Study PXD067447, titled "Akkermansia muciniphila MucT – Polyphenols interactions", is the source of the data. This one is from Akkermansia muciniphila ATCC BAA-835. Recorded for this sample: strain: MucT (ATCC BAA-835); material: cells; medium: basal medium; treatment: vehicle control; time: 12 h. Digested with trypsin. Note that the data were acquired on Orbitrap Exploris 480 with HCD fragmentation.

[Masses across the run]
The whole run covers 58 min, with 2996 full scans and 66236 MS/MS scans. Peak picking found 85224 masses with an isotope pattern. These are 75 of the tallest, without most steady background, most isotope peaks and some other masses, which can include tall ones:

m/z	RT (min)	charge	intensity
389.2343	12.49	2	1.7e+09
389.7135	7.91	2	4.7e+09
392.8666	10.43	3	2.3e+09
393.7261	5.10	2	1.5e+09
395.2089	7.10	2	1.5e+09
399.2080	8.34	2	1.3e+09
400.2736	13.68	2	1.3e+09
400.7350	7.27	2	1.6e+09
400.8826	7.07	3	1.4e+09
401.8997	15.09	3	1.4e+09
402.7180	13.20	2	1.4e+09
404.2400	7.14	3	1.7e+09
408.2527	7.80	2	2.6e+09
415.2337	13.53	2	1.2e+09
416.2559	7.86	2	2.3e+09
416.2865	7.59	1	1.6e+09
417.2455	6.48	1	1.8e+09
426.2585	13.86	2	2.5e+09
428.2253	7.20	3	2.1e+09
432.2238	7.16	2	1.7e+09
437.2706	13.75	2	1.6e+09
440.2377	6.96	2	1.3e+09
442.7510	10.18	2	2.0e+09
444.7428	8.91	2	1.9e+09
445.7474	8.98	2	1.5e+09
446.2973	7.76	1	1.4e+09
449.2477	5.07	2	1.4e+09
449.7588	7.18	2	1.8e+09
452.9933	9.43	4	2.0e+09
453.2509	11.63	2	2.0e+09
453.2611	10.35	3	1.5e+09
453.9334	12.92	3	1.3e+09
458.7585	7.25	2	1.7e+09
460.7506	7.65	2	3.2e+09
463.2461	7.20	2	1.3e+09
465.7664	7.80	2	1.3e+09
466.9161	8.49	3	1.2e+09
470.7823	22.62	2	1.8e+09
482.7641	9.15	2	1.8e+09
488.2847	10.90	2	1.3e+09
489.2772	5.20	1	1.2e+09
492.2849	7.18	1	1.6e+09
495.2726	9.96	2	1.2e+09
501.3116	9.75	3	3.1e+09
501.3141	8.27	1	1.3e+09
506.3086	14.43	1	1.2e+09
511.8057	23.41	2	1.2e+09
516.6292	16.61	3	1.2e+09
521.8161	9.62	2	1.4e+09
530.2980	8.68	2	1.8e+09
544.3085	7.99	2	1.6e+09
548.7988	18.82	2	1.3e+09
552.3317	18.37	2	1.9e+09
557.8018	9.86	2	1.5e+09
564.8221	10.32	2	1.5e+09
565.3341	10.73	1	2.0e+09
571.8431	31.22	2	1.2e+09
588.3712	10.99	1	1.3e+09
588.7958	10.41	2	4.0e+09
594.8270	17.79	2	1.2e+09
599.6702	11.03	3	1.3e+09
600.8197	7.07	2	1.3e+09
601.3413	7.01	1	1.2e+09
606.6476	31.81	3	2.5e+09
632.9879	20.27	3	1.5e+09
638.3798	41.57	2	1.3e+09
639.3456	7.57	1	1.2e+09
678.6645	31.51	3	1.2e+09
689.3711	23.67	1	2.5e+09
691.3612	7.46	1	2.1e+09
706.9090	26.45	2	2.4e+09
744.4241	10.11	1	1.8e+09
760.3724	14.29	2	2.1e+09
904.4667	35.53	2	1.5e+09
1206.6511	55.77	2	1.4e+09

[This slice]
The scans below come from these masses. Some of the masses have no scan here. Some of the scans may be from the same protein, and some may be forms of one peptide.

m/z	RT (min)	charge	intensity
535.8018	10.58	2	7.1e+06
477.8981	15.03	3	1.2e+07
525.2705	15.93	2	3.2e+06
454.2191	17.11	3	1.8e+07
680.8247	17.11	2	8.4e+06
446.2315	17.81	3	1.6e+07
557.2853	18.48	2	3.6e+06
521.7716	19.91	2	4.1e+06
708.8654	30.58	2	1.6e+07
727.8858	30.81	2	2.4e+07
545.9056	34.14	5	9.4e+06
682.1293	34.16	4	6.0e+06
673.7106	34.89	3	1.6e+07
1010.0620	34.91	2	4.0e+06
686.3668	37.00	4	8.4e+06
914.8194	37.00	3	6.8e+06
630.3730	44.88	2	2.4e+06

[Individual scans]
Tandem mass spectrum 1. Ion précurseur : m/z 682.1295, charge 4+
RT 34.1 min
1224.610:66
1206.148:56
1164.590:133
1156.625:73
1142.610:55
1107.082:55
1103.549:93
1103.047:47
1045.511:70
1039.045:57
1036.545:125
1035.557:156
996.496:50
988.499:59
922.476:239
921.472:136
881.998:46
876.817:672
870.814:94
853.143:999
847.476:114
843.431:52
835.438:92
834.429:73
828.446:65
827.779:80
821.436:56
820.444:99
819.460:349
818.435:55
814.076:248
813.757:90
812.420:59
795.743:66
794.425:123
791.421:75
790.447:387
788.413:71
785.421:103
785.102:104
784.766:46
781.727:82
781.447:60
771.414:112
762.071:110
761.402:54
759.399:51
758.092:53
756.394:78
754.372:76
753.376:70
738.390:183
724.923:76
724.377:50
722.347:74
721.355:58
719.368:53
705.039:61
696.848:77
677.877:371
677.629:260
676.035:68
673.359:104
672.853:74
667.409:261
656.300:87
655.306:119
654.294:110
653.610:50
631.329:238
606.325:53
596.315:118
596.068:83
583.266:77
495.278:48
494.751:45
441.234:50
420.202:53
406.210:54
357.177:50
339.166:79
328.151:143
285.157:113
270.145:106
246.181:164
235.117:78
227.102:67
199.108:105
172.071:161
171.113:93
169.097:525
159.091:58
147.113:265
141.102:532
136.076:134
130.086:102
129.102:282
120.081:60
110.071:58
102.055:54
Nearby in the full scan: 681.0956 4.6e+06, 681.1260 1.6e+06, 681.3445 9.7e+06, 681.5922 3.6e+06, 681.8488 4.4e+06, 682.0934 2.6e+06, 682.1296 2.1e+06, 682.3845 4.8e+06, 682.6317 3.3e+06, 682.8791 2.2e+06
Leading candidate: PATSPPRAWAEIDLGAIRHNLNVVK
Chance of being right: 0.99
Competing matches: none
Fragment annotation: 853.14: y23^3+; 876.82: y24^3+; 141.10: a2; 169.10: b2; 790.45: y21^3+; 677.88: parent-NH3^4+; 819.46: y22^3+; 129.10: y1-H2O; 147.11: y1; 667.41: y12^2+; 677.63: parent-H2O^4+; 246.18: y2; 1035.56: b10; 1164.59: b11; 794.43: b22^3+; 270.15: b3; 130.09: y1-NH3; 171.11: int. LG; 339.17: b4-H2O; 756.39: b21^3+; 696.85: b13^2+; 724.92: y13^2+; 753.38: b14^2+; 781.45: y14^2+; 159.09: W immonium; 110.07: H immonium; 761.40: b8-NH3; 102.06: E immonium; 758.09: y20^3+; 357.18: b4

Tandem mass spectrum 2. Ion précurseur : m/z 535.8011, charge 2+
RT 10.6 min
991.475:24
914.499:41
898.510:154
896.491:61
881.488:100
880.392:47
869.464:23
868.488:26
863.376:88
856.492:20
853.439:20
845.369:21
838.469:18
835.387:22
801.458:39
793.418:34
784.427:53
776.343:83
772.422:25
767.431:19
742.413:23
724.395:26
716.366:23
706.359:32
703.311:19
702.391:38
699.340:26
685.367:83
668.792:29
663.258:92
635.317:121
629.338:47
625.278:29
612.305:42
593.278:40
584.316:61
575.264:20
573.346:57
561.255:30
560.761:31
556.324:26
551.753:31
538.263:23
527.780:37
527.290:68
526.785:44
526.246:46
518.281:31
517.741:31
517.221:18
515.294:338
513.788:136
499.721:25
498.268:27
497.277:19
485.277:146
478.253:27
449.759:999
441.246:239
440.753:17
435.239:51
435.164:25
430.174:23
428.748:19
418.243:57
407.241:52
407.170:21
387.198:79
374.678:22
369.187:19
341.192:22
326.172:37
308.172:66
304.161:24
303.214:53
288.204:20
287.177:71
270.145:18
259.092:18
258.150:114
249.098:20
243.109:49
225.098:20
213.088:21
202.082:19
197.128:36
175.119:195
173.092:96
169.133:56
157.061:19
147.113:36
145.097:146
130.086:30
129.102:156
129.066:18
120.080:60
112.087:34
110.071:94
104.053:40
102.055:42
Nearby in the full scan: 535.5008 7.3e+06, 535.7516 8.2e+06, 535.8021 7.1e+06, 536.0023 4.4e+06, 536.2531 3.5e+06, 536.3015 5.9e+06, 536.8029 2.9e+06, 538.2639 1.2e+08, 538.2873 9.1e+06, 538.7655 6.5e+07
Leading candidate: TAPVEIRER
Chance of being right: 0.99
Competing matches: none
Fragment annotation: 449.76: y7^2+; 441.25: y7-NH3^2+; 175.12: y1; 898.51: y7; 145.10: a2; 485.28: y8^2+; 881.49: y7-NH3; 173.09: b2; 685.37: y5-NH3; 287.18: y4^2+; 527.29: parent-NH3^2+; 896.49: b8; 573.35: y4; 169.13: int. PV-CO; 784.43: y6-NH3; 102.06: E immonium; 801.46: y6; 702.39: y5; 326.17: int. PVE; 197.13: int. PV; 112.09: R-NH3 immonium; 724.40: int. PVEIRE; 868.49: a8; 556.32: y4-NH3; 304.16: y2; 270.15: b3; 440.75: y7-H2O^2+
Another precursor seems to contribute: MMRDELSKEESSSNPDRK, charge 4, m/z 535.50; its peaks: 147.11: y1; 303.21: y2; 418.24: y3; 515.29: y4; 629.34: y5; 663.26: b5; 716.37: y6; 776.34: b6; 863.38: b7; 991.48: b8

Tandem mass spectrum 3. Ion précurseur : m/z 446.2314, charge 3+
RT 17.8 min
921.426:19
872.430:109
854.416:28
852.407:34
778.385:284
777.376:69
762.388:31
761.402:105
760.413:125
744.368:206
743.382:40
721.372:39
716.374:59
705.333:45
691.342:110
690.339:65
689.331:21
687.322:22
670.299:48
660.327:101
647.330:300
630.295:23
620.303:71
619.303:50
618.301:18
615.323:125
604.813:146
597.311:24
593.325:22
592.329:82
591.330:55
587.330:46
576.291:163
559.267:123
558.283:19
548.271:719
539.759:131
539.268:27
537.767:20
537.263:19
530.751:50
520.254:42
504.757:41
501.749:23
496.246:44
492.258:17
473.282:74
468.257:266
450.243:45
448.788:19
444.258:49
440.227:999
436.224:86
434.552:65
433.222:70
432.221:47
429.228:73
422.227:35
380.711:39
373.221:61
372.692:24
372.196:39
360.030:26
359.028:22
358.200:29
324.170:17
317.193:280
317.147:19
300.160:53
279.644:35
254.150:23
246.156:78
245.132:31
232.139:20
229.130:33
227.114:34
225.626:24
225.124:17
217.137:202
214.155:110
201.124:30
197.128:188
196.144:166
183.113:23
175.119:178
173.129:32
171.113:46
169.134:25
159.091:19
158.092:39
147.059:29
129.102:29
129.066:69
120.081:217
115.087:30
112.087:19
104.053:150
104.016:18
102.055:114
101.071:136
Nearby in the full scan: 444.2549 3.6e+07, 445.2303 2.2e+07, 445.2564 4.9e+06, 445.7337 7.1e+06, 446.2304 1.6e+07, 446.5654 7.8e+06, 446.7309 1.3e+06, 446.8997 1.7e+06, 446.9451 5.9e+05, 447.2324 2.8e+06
Leading candidate: QISRFEQMAAR
Chance of being right: 0.99
Competing matches: none
Fragment annotation: 440.23: parent-H2O^3+; 548.27: y9^2+; 317.19: y3; 468.26: b4-NH3; 120.08: F immonium; 744.37: b6-NH3; 175.12: y1; 576.29: y5; 104.05: M immonium; 604.81: y10^2+; 101.07: a1; 539.76: y9-NH3^2+; 615.32: b5-NH3; 559.27: y5-NH3; 102.06: E immonium; 214.16: a2; 872.43: b7-NH3; 436.22: b7-H2O^2+; 246.16: y2; 433.22: int. RFE; 705.33: y6; 496.25: y8-NH3^2+; 520.25: int. SRFE; 504.76: y8^2+; 743.38: b6-H2O; 158.09: y1-NH3; 372.20: b6-H2O^2+; 852.41: y7; 229.13: y2-NH3; 173.13: int. IS-CO; 201.12: int. IS; 539.27: y9-H2O^2+; 183.11: int. IS-H2O; 501.75: b8-H2O^2+; 687.32: y6-H2O; 537.77: b9-H2O^2+ iso1; 537.26: b9-H2O^2+; 112.09: R-NH3 immonium; 225.12: b2-NH3

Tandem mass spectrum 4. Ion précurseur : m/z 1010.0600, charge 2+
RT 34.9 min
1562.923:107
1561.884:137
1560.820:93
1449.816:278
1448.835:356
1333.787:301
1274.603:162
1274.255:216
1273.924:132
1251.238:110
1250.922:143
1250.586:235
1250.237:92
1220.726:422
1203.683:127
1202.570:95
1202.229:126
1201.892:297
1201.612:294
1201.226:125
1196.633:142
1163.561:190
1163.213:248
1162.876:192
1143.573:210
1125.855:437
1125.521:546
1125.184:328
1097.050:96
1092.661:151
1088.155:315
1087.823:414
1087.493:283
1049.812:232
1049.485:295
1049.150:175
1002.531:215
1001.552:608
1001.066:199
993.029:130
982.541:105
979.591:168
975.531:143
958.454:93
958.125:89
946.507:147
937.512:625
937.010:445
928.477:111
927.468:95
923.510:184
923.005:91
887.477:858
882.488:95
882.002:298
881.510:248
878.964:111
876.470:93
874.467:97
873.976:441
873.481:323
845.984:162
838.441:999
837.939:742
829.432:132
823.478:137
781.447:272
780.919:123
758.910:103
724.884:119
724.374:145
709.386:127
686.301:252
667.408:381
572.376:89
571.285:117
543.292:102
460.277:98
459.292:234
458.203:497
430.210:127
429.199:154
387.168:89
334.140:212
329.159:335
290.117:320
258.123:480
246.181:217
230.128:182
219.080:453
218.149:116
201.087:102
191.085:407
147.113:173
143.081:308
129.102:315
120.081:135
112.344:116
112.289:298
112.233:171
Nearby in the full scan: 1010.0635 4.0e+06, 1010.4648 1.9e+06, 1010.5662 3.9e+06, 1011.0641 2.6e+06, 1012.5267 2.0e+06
Relative to scan 1, the neutral mass is about 706.38 Da lighter. Shared peaks include scan 1's y1, y2 and y12^2+. Moved by the same mass: scan 1's b11 to 458.20 (b4 here).
Leading candidate: AWAEIDLGAIRHNLNVVK
Chance of being right: 0.99
Competing matches: none
Fragment annotation: 838.44: b15^2+ iso1; 887.48: b16^2+; 837.94: b15^2+; 937.51: b17^2+ iso1; 1001.55: parent-NH3^2+; 458.20: b4; 258.12: b2; 937.01: b17^2+; 1220.73: y11; 667.41: y12^2+; 1448.84: y13; 329.16: b3; 129.10: y1-H2O; 1333.79: y12; 881.51: y16^2+; 459.29: y4; 246.18: y2; 1001.07: parent-H2O^2+; 230.13: a2; 147.11: y1; 979.59: y8; 845.98: y15^2+; 429.20: int. AEID; 1092.66: y9; 724.37: b13^2+; 1196.63: b11; 823.48: y7; 829.43: b15-NH3^2+; 1203.68: y11-NH3; 430.21: a4; 780.92: b14^2+; 571.29: b5; 928.48: b9 iso1; 878.96: b16-NH3^2+; 543.29: a5; 927.47: b9; 1560.82: b14; 572.38: y5; 387.17: int. WAE

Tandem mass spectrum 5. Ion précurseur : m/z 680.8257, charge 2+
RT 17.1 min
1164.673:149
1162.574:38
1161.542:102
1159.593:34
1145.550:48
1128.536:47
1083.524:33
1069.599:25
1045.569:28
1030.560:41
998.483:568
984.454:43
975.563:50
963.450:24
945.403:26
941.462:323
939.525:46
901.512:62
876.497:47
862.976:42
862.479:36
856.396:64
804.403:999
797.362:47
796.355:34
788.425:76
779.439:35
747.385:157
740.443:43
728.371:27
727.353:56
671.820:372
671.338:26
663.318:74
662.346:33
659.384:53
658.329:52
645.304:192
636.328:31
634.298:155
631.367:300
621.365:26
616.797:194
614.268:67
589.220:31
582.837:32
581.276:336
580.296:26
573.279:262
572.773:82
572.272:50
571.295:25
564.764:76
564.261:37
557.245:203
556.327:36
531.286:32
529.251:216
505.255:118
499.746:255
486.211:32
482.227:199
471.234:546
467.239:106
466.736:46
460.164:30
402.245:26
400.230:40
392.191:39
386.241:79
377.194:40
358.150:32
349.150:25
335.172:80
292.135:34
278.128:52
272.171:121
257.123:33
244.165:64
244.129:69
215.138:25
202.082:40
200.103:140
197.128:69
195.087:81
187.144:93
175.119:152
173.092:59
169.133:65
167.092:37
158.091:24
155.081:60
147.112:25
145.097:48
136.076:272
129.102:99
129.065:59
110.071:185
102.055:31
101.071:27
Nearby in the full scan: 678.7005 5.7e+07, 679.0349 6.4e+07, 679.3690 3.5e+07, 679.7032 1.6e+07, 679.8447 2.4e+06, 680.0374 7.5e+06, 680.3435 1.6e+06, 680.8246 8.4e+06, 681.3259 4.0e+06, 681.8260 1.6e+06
Leading candidate: AGAYGHGLEQVCR
Chance of being right: 0.99
Competing matches: none
Fragment annotation: 804.40: y7; 998.48: y9; 471.23: y8^2+; 671.82: parent-H2O^2+; 581.28: y10^2+; 941.46: y8; 136.08: Y immonium; 499.75: y9^2+; 529.25: a6; 557.25: b6; 616.80: y11^2+; 645.30: y12^2+; 110.07: H immonium; 747.39: y6; 634.30: y5; 175.12: y1; 200.10: b3; 505.26: y4; 1161.54: y10; 195.09: int. GH; 614.27: b7; 856.40: b9; 129.07: b2; 727.35: b8; 278.13: y2; 572.27: y10-H2O^2+; 984.45: b10; 377.19: y3; 167.09: int. GH-CO; 1083.52: b11; 358.15: int. YGH; 102.06: E immonium; 101.07: a2; 349.15: int. GAYG; 158.09: y1-NH3

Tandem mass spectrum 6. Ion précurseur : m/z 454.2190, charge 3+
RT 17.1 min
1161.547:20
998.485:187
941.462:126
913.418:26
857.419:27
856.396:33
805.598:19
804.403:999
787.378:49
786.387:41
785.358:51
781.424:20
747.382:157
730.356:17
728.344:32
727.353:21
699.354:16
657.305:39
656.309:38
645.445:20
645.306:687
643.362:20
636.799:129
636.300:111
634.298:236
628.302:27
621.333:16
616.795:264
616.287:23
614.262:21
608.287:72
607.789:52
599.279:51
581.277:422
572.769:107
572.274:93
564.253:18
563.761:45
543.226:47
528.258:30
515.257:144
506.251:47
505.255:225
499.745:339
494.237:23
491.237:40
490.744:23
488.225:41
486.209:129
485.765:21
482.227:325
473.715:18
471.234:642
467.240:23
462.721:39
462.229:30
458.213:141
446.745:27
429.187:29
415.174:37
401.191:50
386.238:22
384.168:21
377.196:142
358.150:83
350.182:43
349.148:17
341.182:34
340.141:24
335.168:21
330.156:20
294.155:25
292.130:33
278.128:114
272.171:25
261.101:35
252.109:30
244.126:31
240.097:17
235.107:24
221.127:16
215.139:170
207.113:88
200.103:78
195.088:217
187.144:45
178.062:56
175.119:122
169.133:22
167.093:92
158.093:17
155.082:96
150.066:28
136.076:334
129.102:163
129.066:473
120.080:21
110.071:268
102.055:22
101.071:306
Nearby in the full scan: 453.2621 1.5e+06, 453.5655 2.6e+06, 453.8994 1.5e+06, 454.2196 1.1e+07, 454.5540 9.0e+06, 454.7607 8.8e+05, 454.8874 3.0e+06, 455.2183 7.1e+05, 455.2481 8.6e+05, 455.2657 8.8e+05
Same neutral mass as scan 5, at another charge and at about the same time. Recurring here: that scan's y8, y8^2+, y9, y9^2+, y10, y10^2+, y11^2+ and y12^2+.
Leading candidate: AGAYGHGLEQVCR
Chance of being right: 0.99
Competing matches: none
Fragment annotation: 804.40: y7; 645.31: y12^2+; 471.23: y8^2+; 129.07: b2; 581.28: y10^2+; 499.75: y9^2+; 136.08: Y immonium; 101.07: a2; 110.07: H immonium; 616.80: y11^2+; 634.30: y5; 505.26: y4; 195.09: int. GH; 998.49: y9; 747.38: y6; 377.20: y3; 636.80: y12-NH3^2+; 941.46: y8; 175.12: y1; 278.13: y2; 636.30: y12-H2O^2+; 572.77: y10-NH3^2+; 572.27: y10-H2O^2+; 167.09: int. GH-CO; 207.11: int. AY-CO; 358.15: int. YGH; 200.10: b3; 608.29: y11-NH3^2+; 607.79: y11-H2O^2+; 787.38: y7-NH3; 786.39: y7-H2O; 488.23: y4-NH3; 491.24: y9-NH3^2+; 462.72: y8-NH3^2+; 415.17: int. YGHG; 261.10: y2-NH3; 292.13: int. GAY; 856.40: b9; 462.23: y8-H2O^2+; 252.11: int. GHG; 429.19: int. AYGH; 235.11: int. AY; 616.29: y5-H2O; 490.74: y9-H2O^2+; 102.06: E immonium; 614.26: b7; 727.35: b8; 1161.55: y10; 730.36: y6-NH3; 349.15: int. GAYG; 158.09: y1-NH3; 699.35: a8

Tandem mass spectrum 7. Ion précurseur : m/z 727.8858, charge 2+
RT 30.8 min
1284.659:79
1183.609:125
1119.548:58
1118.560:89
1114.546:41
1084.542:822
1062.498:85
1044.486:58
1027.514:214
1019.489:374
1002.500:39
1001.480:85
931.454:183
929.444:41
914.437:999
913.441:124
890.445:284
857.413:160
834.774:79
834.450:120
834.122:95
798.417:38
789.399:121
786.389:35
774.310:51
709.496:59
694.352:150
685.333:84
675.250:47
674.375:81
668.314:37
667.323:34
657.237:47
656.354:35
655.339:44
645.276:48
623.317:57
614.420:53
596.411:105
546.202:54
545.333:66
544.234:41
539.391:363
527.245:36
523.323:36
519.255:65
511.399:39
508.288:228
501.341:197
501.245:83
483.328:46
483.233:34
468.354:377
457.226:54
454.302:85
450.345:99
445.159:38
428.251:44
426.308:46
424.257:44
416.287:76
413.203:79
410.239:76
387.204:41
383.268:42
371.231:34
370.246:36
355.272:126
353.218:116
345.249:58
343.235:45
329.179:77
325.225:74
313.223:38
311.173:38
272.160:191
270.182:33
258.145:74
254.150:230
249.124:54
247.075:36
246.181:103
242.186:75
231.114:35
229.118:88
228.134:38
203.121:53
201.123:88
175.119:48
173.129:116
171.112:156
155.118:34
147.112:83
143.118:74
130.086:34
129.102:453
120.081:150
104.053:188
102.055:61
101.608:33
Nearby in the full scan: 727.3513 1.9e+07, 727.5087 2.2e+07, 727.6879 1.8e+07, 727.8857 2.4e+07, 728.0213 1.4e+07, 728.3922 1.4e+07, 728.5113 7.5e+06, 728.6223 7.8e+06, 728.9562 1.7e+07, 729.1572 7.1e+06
Leading candidate: VATVGIGYADGYLR
Chance of being right: 0.99
Competing matches: none
Fragment annotation: 914.44: y8; 1084.54: y10; 254.15: b3-H2O; 508.29: y4; 1027.51: y9; 272.16: b3; 857.41: y7; 171.11: b2; 694.35: y6; 1183.61: y11; 353.22: b4-H2O; 1284.66: y12; 329.18: int. ATVG; 410.24: b5-H2O; 258.15: int. TVG; 143.12: a2; 623.32: y5; 175.12: y1; 343.24: a4; 428.25: b5; 228.13: int. GIG; 523.32: b6-H2O; 371.23: b4; 270.18: int. VGI
Another precursor seems to contribute: EFKNPSLDMVETDEEAVVK, charge 3, m/z 727.35; its peaks: 147.11: y1; 246.18: y2; 345.25: y3; 416.29: y4; 519.26: b4; 545.33: y5; 674.38: y6; 789.40: y7; 890.45: y8; 931.45: b8; 1019.49: y9; 1062.50: b9; 1118.56: y10

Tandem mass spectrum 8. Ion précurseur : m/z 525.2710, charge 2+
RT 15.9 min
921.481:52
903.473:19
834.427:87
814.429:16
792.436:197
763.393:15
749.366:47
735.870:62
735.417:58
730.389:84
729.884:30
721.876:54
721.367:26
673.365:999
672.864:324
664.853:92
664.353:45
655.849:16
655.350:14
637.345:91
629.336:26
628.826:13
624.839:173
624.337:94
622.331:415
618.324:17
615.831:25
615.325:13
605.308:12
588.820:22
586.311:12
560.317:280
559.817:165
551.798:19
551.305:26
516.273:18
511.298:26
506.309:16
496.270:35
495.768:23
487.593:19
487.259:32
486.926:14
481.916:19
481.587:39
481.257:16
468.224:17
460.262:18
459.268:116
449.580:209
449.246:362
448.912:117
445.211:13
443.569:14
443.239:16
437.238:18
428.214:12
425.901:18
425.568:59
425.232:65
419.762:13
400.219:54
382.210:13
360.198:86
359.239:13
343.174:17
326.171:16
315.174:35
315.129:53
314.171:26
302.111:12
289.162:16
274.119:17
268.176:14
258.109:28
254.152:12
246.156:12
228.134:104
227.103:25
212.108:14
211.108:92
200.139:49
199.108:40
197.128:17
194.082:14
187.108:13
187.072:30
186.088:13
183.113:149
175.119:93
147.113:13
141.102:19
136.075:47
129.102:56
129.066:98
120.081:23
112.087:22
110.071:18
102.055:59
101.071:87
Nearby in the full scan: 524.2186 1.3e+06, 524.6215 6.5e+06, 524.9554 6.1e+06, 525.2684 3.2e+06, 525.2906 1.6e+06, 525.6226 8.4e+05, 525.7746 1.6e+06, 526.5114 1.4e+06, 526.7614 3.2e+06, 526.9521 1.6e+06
Leading candidate: GAEGIYVANR
Chance of being right: 0.99
Competing matches: none
Fragment annotation: 622.33: y5; 792.44: y7; 459.27: y4; 129.07: b2; 175.12: y1; 101.07: a2; 360.20: y3; 102.06: E immonium; 735.42: y6; 400.22: a5; 315.13: b4; 921.48: y8; 136.08: Y immonium; 258.11: b3; 112.09: R-NH3 immonium; 903.47: y8-H2O; 343.17: y3-NH3; 289.16: y2; 605.31: y5-NH3; 428.21: b5

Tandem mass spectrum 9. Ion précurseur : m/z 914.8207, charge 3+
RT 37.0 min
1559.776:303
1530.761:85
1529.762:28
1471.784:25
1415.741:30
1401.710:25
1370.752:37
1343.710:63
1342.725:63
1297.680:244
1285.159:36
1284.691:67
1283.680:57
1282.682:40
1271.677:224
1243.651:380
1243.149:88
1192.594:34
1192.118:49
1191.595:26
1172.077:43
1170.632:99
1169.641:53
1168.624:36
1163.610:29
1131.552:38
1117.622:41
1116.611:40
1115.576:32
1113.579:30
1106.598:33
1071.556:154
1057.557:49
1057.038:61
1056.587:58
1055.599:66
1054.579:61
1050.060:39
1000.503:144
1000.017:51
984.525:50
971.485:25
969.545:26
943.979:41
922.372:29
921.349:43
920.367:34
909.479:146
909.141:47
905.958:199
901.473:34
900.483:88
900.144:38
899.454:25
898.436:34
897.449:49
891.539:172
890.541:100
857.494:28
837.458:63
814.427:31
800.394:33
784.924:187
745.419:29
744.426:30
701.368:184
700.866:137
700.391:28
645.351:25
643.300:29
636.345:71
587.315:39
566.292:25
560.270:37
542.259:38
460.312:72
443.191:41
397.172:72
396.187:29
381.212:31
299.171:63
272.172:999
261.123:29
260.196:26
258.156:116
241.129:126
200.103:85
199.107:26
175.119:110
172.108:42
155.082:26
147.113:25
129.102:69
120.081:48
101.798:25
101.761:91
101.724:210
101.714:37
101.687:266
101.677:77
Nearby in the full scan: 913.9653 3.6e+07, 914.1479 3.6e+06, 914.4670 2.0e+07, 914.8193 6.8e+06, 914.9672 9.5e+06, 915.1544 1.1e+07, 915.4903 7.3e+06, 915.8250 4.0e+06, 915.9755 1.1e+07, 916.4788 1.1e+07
Leading candidate: TRPYILGPAFPEEREEIVLNGWR
Chance of being right: 0.99
Competing matches: none
Fragment annotation: 1271.68: y10; 701.37: y11^2+ iso1; 909.48: parent-NH3^3+ iso1; 700.87: y11^2+; 241.13: b2-NH3; 258.16: b2; 175.12: y1; 1243.15: y21^2+; 636.35: y10^2+; 1284.69: b22^2+; 1342.73: b12; 1000.02: b17^2+; 120.08: F immonium; 909.14: parent-NH3^3+; 1117.62: b10 iso1; 1116.61: b10; 1115.58: y9; 814.43: b14^2+; 744.43: b6; 857.49: y7; 1529.76: y12; 969.55: b9; 645.35: y5; 971.49: y16^2+; 1471.78: b13

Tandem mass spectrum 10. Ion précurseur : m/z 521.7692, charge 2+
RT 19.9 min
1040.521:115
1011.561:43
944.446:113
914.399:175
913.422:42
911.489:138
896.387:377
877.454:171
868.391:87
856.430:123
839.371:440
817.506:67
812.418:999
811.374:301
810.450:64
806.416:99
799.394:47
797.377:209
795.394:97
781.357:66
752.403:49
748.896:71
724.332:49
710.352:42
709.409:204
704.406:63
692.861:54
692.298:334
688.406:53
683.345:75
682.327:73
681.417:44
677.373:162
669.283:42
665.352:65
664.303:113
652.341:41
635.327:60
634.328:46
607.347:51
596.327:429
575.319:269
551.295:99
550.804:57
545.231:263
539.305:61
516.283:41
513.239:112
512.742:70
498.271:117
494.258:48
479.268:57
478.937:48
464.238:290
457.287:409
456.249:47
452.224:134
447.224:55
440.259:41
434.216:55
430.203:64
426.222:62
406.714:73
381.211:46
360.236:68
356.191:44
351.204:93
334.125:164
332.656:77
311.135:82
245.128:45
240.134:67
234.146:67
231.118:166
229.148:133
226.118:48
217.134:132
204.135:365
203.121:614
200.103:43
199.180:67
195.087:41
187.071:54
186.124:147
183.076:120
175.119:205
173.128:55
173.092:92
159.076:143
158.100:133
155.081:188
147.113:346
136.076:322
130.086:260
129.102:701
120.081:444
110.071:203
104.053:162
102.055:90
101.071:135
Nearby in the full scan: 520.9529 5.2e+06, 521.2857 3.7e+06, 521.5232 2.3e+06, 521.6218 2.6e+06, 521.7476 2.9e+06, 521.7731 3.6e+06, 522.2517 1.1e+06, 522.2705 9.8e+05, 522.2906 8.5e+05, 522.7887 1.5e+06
Leading candidate: MVCLGLNHR
Chance of being right: 0.99
Competing matches: none
Fragment annotation: 812.42: y7; 203.12: a2; 596.33: y5; 175.12: y1; 709.41: y6; 110.07: H immonium; 231.12: b2; 334.13: b3; 104.05: M immonium; 911.49: y8; 795.39: y7-NH3; 406.71: y7^2+; 426.22: y3; 539.31: y4; 456.25: y8^2+
Another precursor seems to contribute: DASRDFFGK, charge 2, m/z 521.75; its peaks: 147.11: y1; 187.07: b2; 204.14: y2; 351.20: y3; 430.20: b4; 498.27: y4; 545.23: b5; 692.30: b6; 839.37: b7; 856.43: y7; 896.39: b8

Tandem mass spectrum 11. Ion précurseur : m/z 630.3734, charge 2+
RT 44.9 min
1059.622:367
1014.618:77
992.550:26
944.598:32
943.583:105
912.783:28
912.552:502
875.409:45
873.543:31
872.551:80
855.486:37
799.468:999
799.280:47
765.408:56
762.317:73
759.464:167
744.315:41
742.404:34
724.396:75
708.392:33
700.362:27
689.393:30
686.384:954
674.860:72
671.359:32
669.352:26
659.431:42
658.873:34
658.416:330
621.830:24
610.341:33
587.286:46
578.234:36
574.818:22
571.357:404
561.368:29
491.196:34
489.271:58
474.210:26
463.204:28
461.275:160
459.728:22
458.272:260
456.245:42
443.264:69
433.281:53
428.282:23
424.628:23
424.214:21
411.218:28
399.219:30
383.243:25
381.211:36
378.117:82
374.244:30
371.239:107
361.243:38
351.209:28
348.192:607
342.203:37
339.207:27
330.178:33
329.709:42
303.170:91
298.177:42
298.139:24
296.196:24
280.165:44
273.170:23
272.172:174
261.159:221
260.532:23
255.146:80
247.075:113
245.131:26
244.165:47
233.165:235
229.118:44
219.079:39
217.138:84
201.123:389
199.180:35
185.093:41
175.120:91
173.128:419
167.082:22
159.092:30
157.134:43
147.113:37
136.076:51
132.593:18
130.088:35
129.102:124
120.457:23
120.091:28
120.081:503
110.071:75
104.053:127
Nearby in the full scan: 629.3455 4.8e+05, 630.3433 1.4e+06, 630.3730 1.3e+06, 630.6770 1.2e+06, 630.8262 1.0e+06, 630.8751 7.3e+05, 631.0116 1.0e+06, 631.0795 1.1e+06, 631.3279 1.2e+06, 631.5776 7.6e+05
Leading candidate: SLFLIDISVPR
Chance of being right: 0.99
Competing matches: none
Fragment annotation: 799.47: y7; 686.38: y6; 348.19: b3; 120.08: F immonium; 912.55: y8; 173.13: a2; 571.36: y5; 201.12: b2; 1059.62: y9; 458.27: y4; 233.17: int. LF-CO; 261.16: int. LF; 272.17: y2; 461.28: b4; 371.24: y3; 175.12: y1; 255.15: y2-NH3; 443.26: b4-H2O; 489.27: int. FLID; 433.28: a4; 229.12: int. ID; 342.20: int. LID; 330.18: b3-H2O; 374.24: int. LFL; 689.39: b6; 669.35: y6-NH3
Another precursor seems to contribute: MDMISPSIAALTPSLTLK, charge 3, m/z 630.34; its peaks: 147.11: y1; 247.08: b2; 361.24: y3; 378.12: b3; 491.20: b4; 578.23: b5; 658.42: y6; 759.46: y7; 762.32: b7; 872.55: y8; 943.58: y9; 1014.62: y10

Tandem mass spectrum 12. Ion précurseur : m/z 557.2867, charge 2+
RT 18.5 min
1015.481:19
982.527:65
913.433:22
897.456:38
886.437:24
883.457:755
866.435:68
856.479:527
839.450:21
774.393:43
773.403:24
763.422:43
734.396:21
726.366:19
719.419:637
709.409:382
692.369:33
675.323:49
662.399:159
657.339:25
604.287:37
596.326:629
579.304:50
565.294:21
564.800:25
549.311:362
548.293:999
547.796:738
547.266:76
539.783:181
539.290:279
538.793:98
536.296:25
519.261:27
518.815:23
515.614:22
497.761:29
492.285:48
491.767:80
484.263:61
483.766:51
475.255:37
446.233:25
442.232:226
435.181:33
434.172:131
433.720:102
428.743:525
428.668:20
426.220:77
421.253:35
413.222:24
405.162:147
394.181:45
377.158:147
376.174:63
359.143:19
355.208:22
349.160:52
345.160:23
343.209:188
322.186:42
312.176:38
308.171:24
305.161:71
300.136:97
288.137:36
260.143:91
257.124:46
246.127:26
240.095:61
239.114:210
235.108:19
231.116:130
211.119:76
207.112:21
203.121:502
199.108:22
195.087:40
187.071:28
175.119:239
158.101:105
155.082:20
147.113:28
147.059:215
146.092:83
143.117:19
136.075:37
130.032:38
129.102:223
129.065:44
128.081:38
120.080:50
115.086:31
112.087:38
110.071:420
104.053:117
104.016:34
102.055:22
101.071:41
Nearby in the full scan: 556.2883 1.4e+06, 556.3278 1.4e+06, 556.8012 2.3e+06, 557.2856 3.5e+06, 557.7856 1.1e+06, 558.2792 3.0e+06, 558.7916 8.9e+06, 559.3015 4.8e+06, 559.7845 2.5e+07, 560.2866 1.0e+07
Against scan 10, this peptide measures about 71.04 Da heavier. The peaks in common include that scan's b2, y1, y3, y5 and y6. Moved by the same mass, divided by the ion's charge: scan 10's b3 to 405.16, y7 to 883.46, y7^2+ to 442.23, y8 to 982.53, y8^2+ to 491.77.
Leading candidate: MVC[Propionamide]LGLNHR
Chance of being right: 0.90
Competing matches: none
Fragment annotation: 883.46: y7; 596.33: y5; 203.12: a2; 110.07: H immonium; 709.41: y6; 175.12: y1; 442.23: y7^2+; 405.16: b3; 231.12: b2; 104.05: M immonium; 433.72: y7-NH3^2+; 491.77: y8^2+; 426.22: y3; 866.44: y7-NH3; 982.53: y8; 579.30: y5-NH3; 312.18: y2; 112.09: R-NH3 immonium; 345.16: int. C[Propionamide]LG; 355.21: y6^2+

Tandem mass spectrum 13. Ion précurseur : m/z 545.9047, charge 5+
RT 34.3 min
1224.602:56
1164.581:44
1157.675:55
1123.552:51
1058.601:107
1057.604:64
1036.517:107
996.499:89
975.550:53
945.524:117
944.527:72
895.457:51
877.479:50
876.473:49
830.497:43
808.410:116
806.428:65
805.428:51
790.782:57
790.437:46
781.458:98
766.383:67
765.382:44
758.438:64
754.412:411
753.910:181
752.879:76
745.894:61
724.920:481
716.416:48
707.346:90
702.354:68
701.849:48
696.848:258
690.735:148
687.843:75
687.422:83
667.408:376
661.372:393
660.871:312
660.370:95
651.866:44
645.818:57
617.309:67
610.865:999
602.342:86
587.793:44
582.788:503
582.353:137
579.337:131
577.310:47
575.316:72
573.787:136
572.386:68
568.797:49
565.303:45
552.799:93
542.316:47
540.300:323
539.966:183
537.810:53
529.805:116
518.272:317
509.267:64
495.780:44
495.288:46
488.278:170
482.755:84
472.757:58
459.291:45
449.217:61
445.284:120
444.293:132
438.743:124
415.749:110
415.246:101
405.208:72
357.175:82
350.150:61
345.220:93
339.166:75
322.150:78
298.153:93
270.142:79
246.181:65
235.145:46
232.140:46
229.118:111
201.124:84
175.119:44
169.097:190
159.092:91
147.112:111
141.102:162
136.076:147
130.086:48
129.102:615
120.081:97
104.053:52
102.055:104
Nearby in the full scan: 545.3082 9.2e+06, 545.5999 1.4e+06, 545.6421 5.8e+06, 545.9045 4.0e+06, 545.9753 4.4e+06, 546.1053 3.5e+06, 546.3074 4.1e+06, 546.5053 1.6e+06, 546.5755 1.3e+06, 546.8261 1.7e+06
Same neutral mass as scan 1, in a different charge state and at about the same time. Recurring here: scan 1's b11, b13^2+, y1, y2, y12^2+, y13^2+, y14^2+ and y21^3+.
Leading candidate: PATSPPRAWAEIDLGAIRHNLNVVK
Chance of being right: 0.99
Competing matches: none
Fragment annotation: 610.87: y11^2+; 129.10: y1-H2O; 582.79: b11^2+; 724.92: y13^2+; 667.41: y12^2+; 518.27: b10^2+; 696.85: b13^2+; 169.10: b2; 141.10: a2; 582.35: y10^2+; 573.79: b11-H2O^2+; 808.41: b16-H2O^2+; 147.11: y1; 102.06: E immonium; 781.46: y14^2+; 159.09: W immonium; 602.34: y11-NH3^2+; 482.76: b9^2+; 357.18: b4; 270.14: b3; 687.84: b13-H2O^2+; 339.17: b4-H2O; 246.18: y2; 509.27: b10-H2O^2+; 716.42: y13-NH3^2+; 130.09: y1-NH3; 790.44: y21^3+; 459.29: y4; 1164.58: b11
Another precursor seems to contribute: KWYVIDAADKVLGR, charge 3, m/z 545.31; its peaks: 175.12: y1; 232.14: y2; 444.29: y4; 572.39: y5; 577.31: b4; 805.43: b6; 1057.60: y10

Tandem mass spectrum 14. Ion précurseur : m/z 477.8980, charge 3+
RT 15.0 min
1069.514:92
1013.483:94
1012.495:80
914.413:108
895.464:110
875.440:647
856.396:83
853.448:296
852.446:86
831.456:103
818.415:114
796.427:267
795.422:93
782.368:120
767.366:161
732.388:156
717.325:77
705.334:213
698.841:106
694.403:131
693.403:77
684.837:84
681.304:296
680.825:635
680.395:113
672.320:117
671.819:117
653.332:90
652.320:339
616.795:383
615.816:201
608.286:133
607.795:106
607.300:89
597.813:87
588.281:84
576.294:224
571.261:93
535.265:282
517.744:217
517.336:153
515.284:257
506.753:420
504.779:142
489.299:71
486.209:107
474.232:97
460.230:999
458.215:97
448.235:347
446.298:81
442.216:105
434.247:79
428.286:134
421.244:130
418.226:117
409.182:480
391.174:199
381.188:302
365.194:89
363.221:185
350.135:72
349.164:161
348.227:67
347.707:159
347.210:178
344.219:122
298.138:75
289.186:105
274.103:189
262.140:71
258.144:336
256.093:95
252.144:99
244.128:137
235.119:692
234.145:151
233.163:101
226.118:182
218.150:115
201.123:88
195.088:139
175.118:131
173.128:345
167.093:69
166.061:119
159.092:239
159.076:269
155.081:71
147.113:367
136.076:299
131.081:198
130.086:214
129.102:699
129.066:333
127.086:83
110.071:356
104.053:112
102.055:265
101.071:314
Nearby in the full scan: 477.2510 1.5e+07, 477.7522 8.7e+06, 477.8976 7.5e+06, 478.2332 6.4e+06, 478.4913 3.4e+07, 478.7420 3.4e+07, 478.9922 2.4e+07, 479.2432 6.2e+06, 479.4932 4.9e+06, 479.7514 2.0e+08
Relative to scan 5, this peptide measures about 71.04 Da heavier. The peaks in common include scan 5's b2, b9 and y1. Shifted by that mass: that scan's y2 to 349.16, y3 to 448.24, y4 to 576.29, y5 to 705.33, y6 to 818.42.
Leading candidate: AGAYGHGLEQVC[Propionamide]R
Chance of being right: 0.90
Competing matches: none
Fragment annotation: 875.44: y7; 680.83: y12^2+; 506.75: y8^2+; 616.80: y10^2+; 110.07: H immonium; 448.24: y3; 652.32: y11^2+; 129.07: b2; 101.07: a2; 136.08: Y immonium; 535.27: y9^2+; 102.06: E immonium; 576.29: y4; 705.33: y5; 349.16: y2; 608.29: y10-NH3^2+; 175.12: y1; 672.32: y12-NH3^2+; 671.82: y12-H2O^2+; 818.42: y6; 607.80: y10-H2O^2+; 1069.51: y9; 365.19: int. GHGL; 856.40: b9; 1012.50: y8

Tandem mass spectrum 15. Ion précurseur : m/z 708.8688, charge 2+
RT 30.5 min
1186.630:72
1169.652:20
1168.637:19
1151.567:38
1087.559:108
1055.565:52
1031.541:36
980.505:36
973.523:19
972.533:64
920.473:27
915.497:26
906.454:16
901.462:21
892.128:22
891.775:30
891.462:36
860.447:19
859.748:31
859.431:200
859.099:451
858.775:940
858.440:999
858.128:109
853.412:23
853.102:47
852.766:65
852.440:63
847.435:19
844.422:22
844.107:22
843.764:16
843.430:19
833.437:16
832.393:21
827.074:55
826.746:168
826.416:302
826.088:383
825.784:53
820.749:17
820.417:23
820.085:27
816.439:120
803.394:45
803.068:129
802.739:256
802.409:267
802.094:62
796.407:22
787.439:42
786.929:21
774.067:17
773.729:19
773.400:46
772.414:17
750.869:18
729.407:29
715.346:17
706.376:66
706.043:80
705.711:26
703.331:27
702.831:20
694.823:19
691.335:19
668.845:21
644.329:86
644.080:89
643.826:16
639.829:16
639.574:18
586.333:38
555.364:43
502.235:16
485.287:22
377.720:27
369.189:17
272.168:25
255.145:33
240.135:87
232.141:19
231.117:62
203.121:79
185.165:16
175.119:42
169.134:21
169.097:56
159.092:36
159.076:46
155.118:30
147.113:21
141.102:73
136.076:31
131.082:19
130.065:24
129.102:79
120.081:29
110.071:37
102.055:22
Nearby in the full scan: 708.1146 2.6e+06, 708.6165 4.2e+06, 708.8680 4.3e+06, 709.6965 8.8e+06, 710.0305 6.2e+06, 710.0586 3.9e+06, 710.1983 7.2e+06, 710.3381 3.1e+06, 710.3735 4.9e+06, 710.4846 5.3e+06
Leading candidate: VMVDGVSC[Propionamide]PLLGR
Chance of being right: 0.40
Competing matches: none
Fragment annotation: 816.44: y7; 1087.56: y10; 203.12: a2; 1186.63: y11; 972.53: y9; 231.12: b2; 555.36: y5; 175.12: y1; 729.41: y6; 232.14: y2; 502.24: b5

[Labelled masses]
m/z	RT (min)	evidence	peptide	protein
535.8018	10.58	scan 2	TAPVEIRER	hemA
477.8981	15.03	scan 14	AGAYGHGLEQVC[Propionamide]R	Alanine racemase (B2UP50)
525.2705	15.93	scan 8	GAEGIYVANR	hemA
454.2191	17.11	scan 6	AGAYGHGLEQVCR	Alanine racemase (B2UP50)
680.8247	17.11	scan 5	AGAYGHGLEQVCR	Alanine racemase (B2UP50)
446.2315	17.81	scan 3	QISRFEQMAAR	Alanine racemase (B2UP50)
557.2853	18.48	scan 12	MVC[Propionamide]LGLNHR	hemA
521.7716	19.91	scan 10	MVCLGLNHR	hemA
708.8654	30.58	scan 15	VMVDGVSC[Propionamide]PLLGR (only a guess)	Alanine racemase (B2UP50), if the peptide is right
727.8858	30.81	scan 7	VATVGIGYADGYLR	Alanine racemase (B2UP50)
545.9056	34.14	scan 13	PATSPPRAWAEIDLGAIRHNLNVVK	Alanine racemase (B2UP50)
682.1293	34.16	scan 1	PATSPPRAWAEIDLGAIRHNLNVVK	Alanine racemase (B2UP50)
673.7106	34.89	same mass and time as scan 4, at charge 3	AWAEIDLGAIRHNLNVVK	Alanine racemase (B2UP50)
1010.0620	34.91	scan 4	AWAEIDLGAIRHNLNVVK	Alanine racemase (B2UP50)
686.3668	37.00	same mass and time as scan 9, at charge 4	TRPYILGPAFPEEREEIVLNGWR	Alanine racemase (B2UP50)
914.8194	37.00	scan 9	TRPYILGPAFPEEREEIVLNGWR	Alanine racemase (B2UP50)
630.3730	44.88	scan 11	SLFLIDISVPR	hemA

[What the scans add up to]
- Scans 1, 3, 4, 5, 6, 7, 9, 13 and 14: 6 peptides of Alanine racemase (Amuc_2011, B2UP50). These scans cover residues 2-26, 40-52, 80-102, 180-190 and 275-288 of its 368 residues. Scan 15 may belong here too.
- Scans 2, 8, 10, 11 and 12: 4 peptides of Glutamyl-tRNA reductase (hemA, B2ULP2). These scans cover residues 3-20, 204-213 and 272-282 of its 340 residues.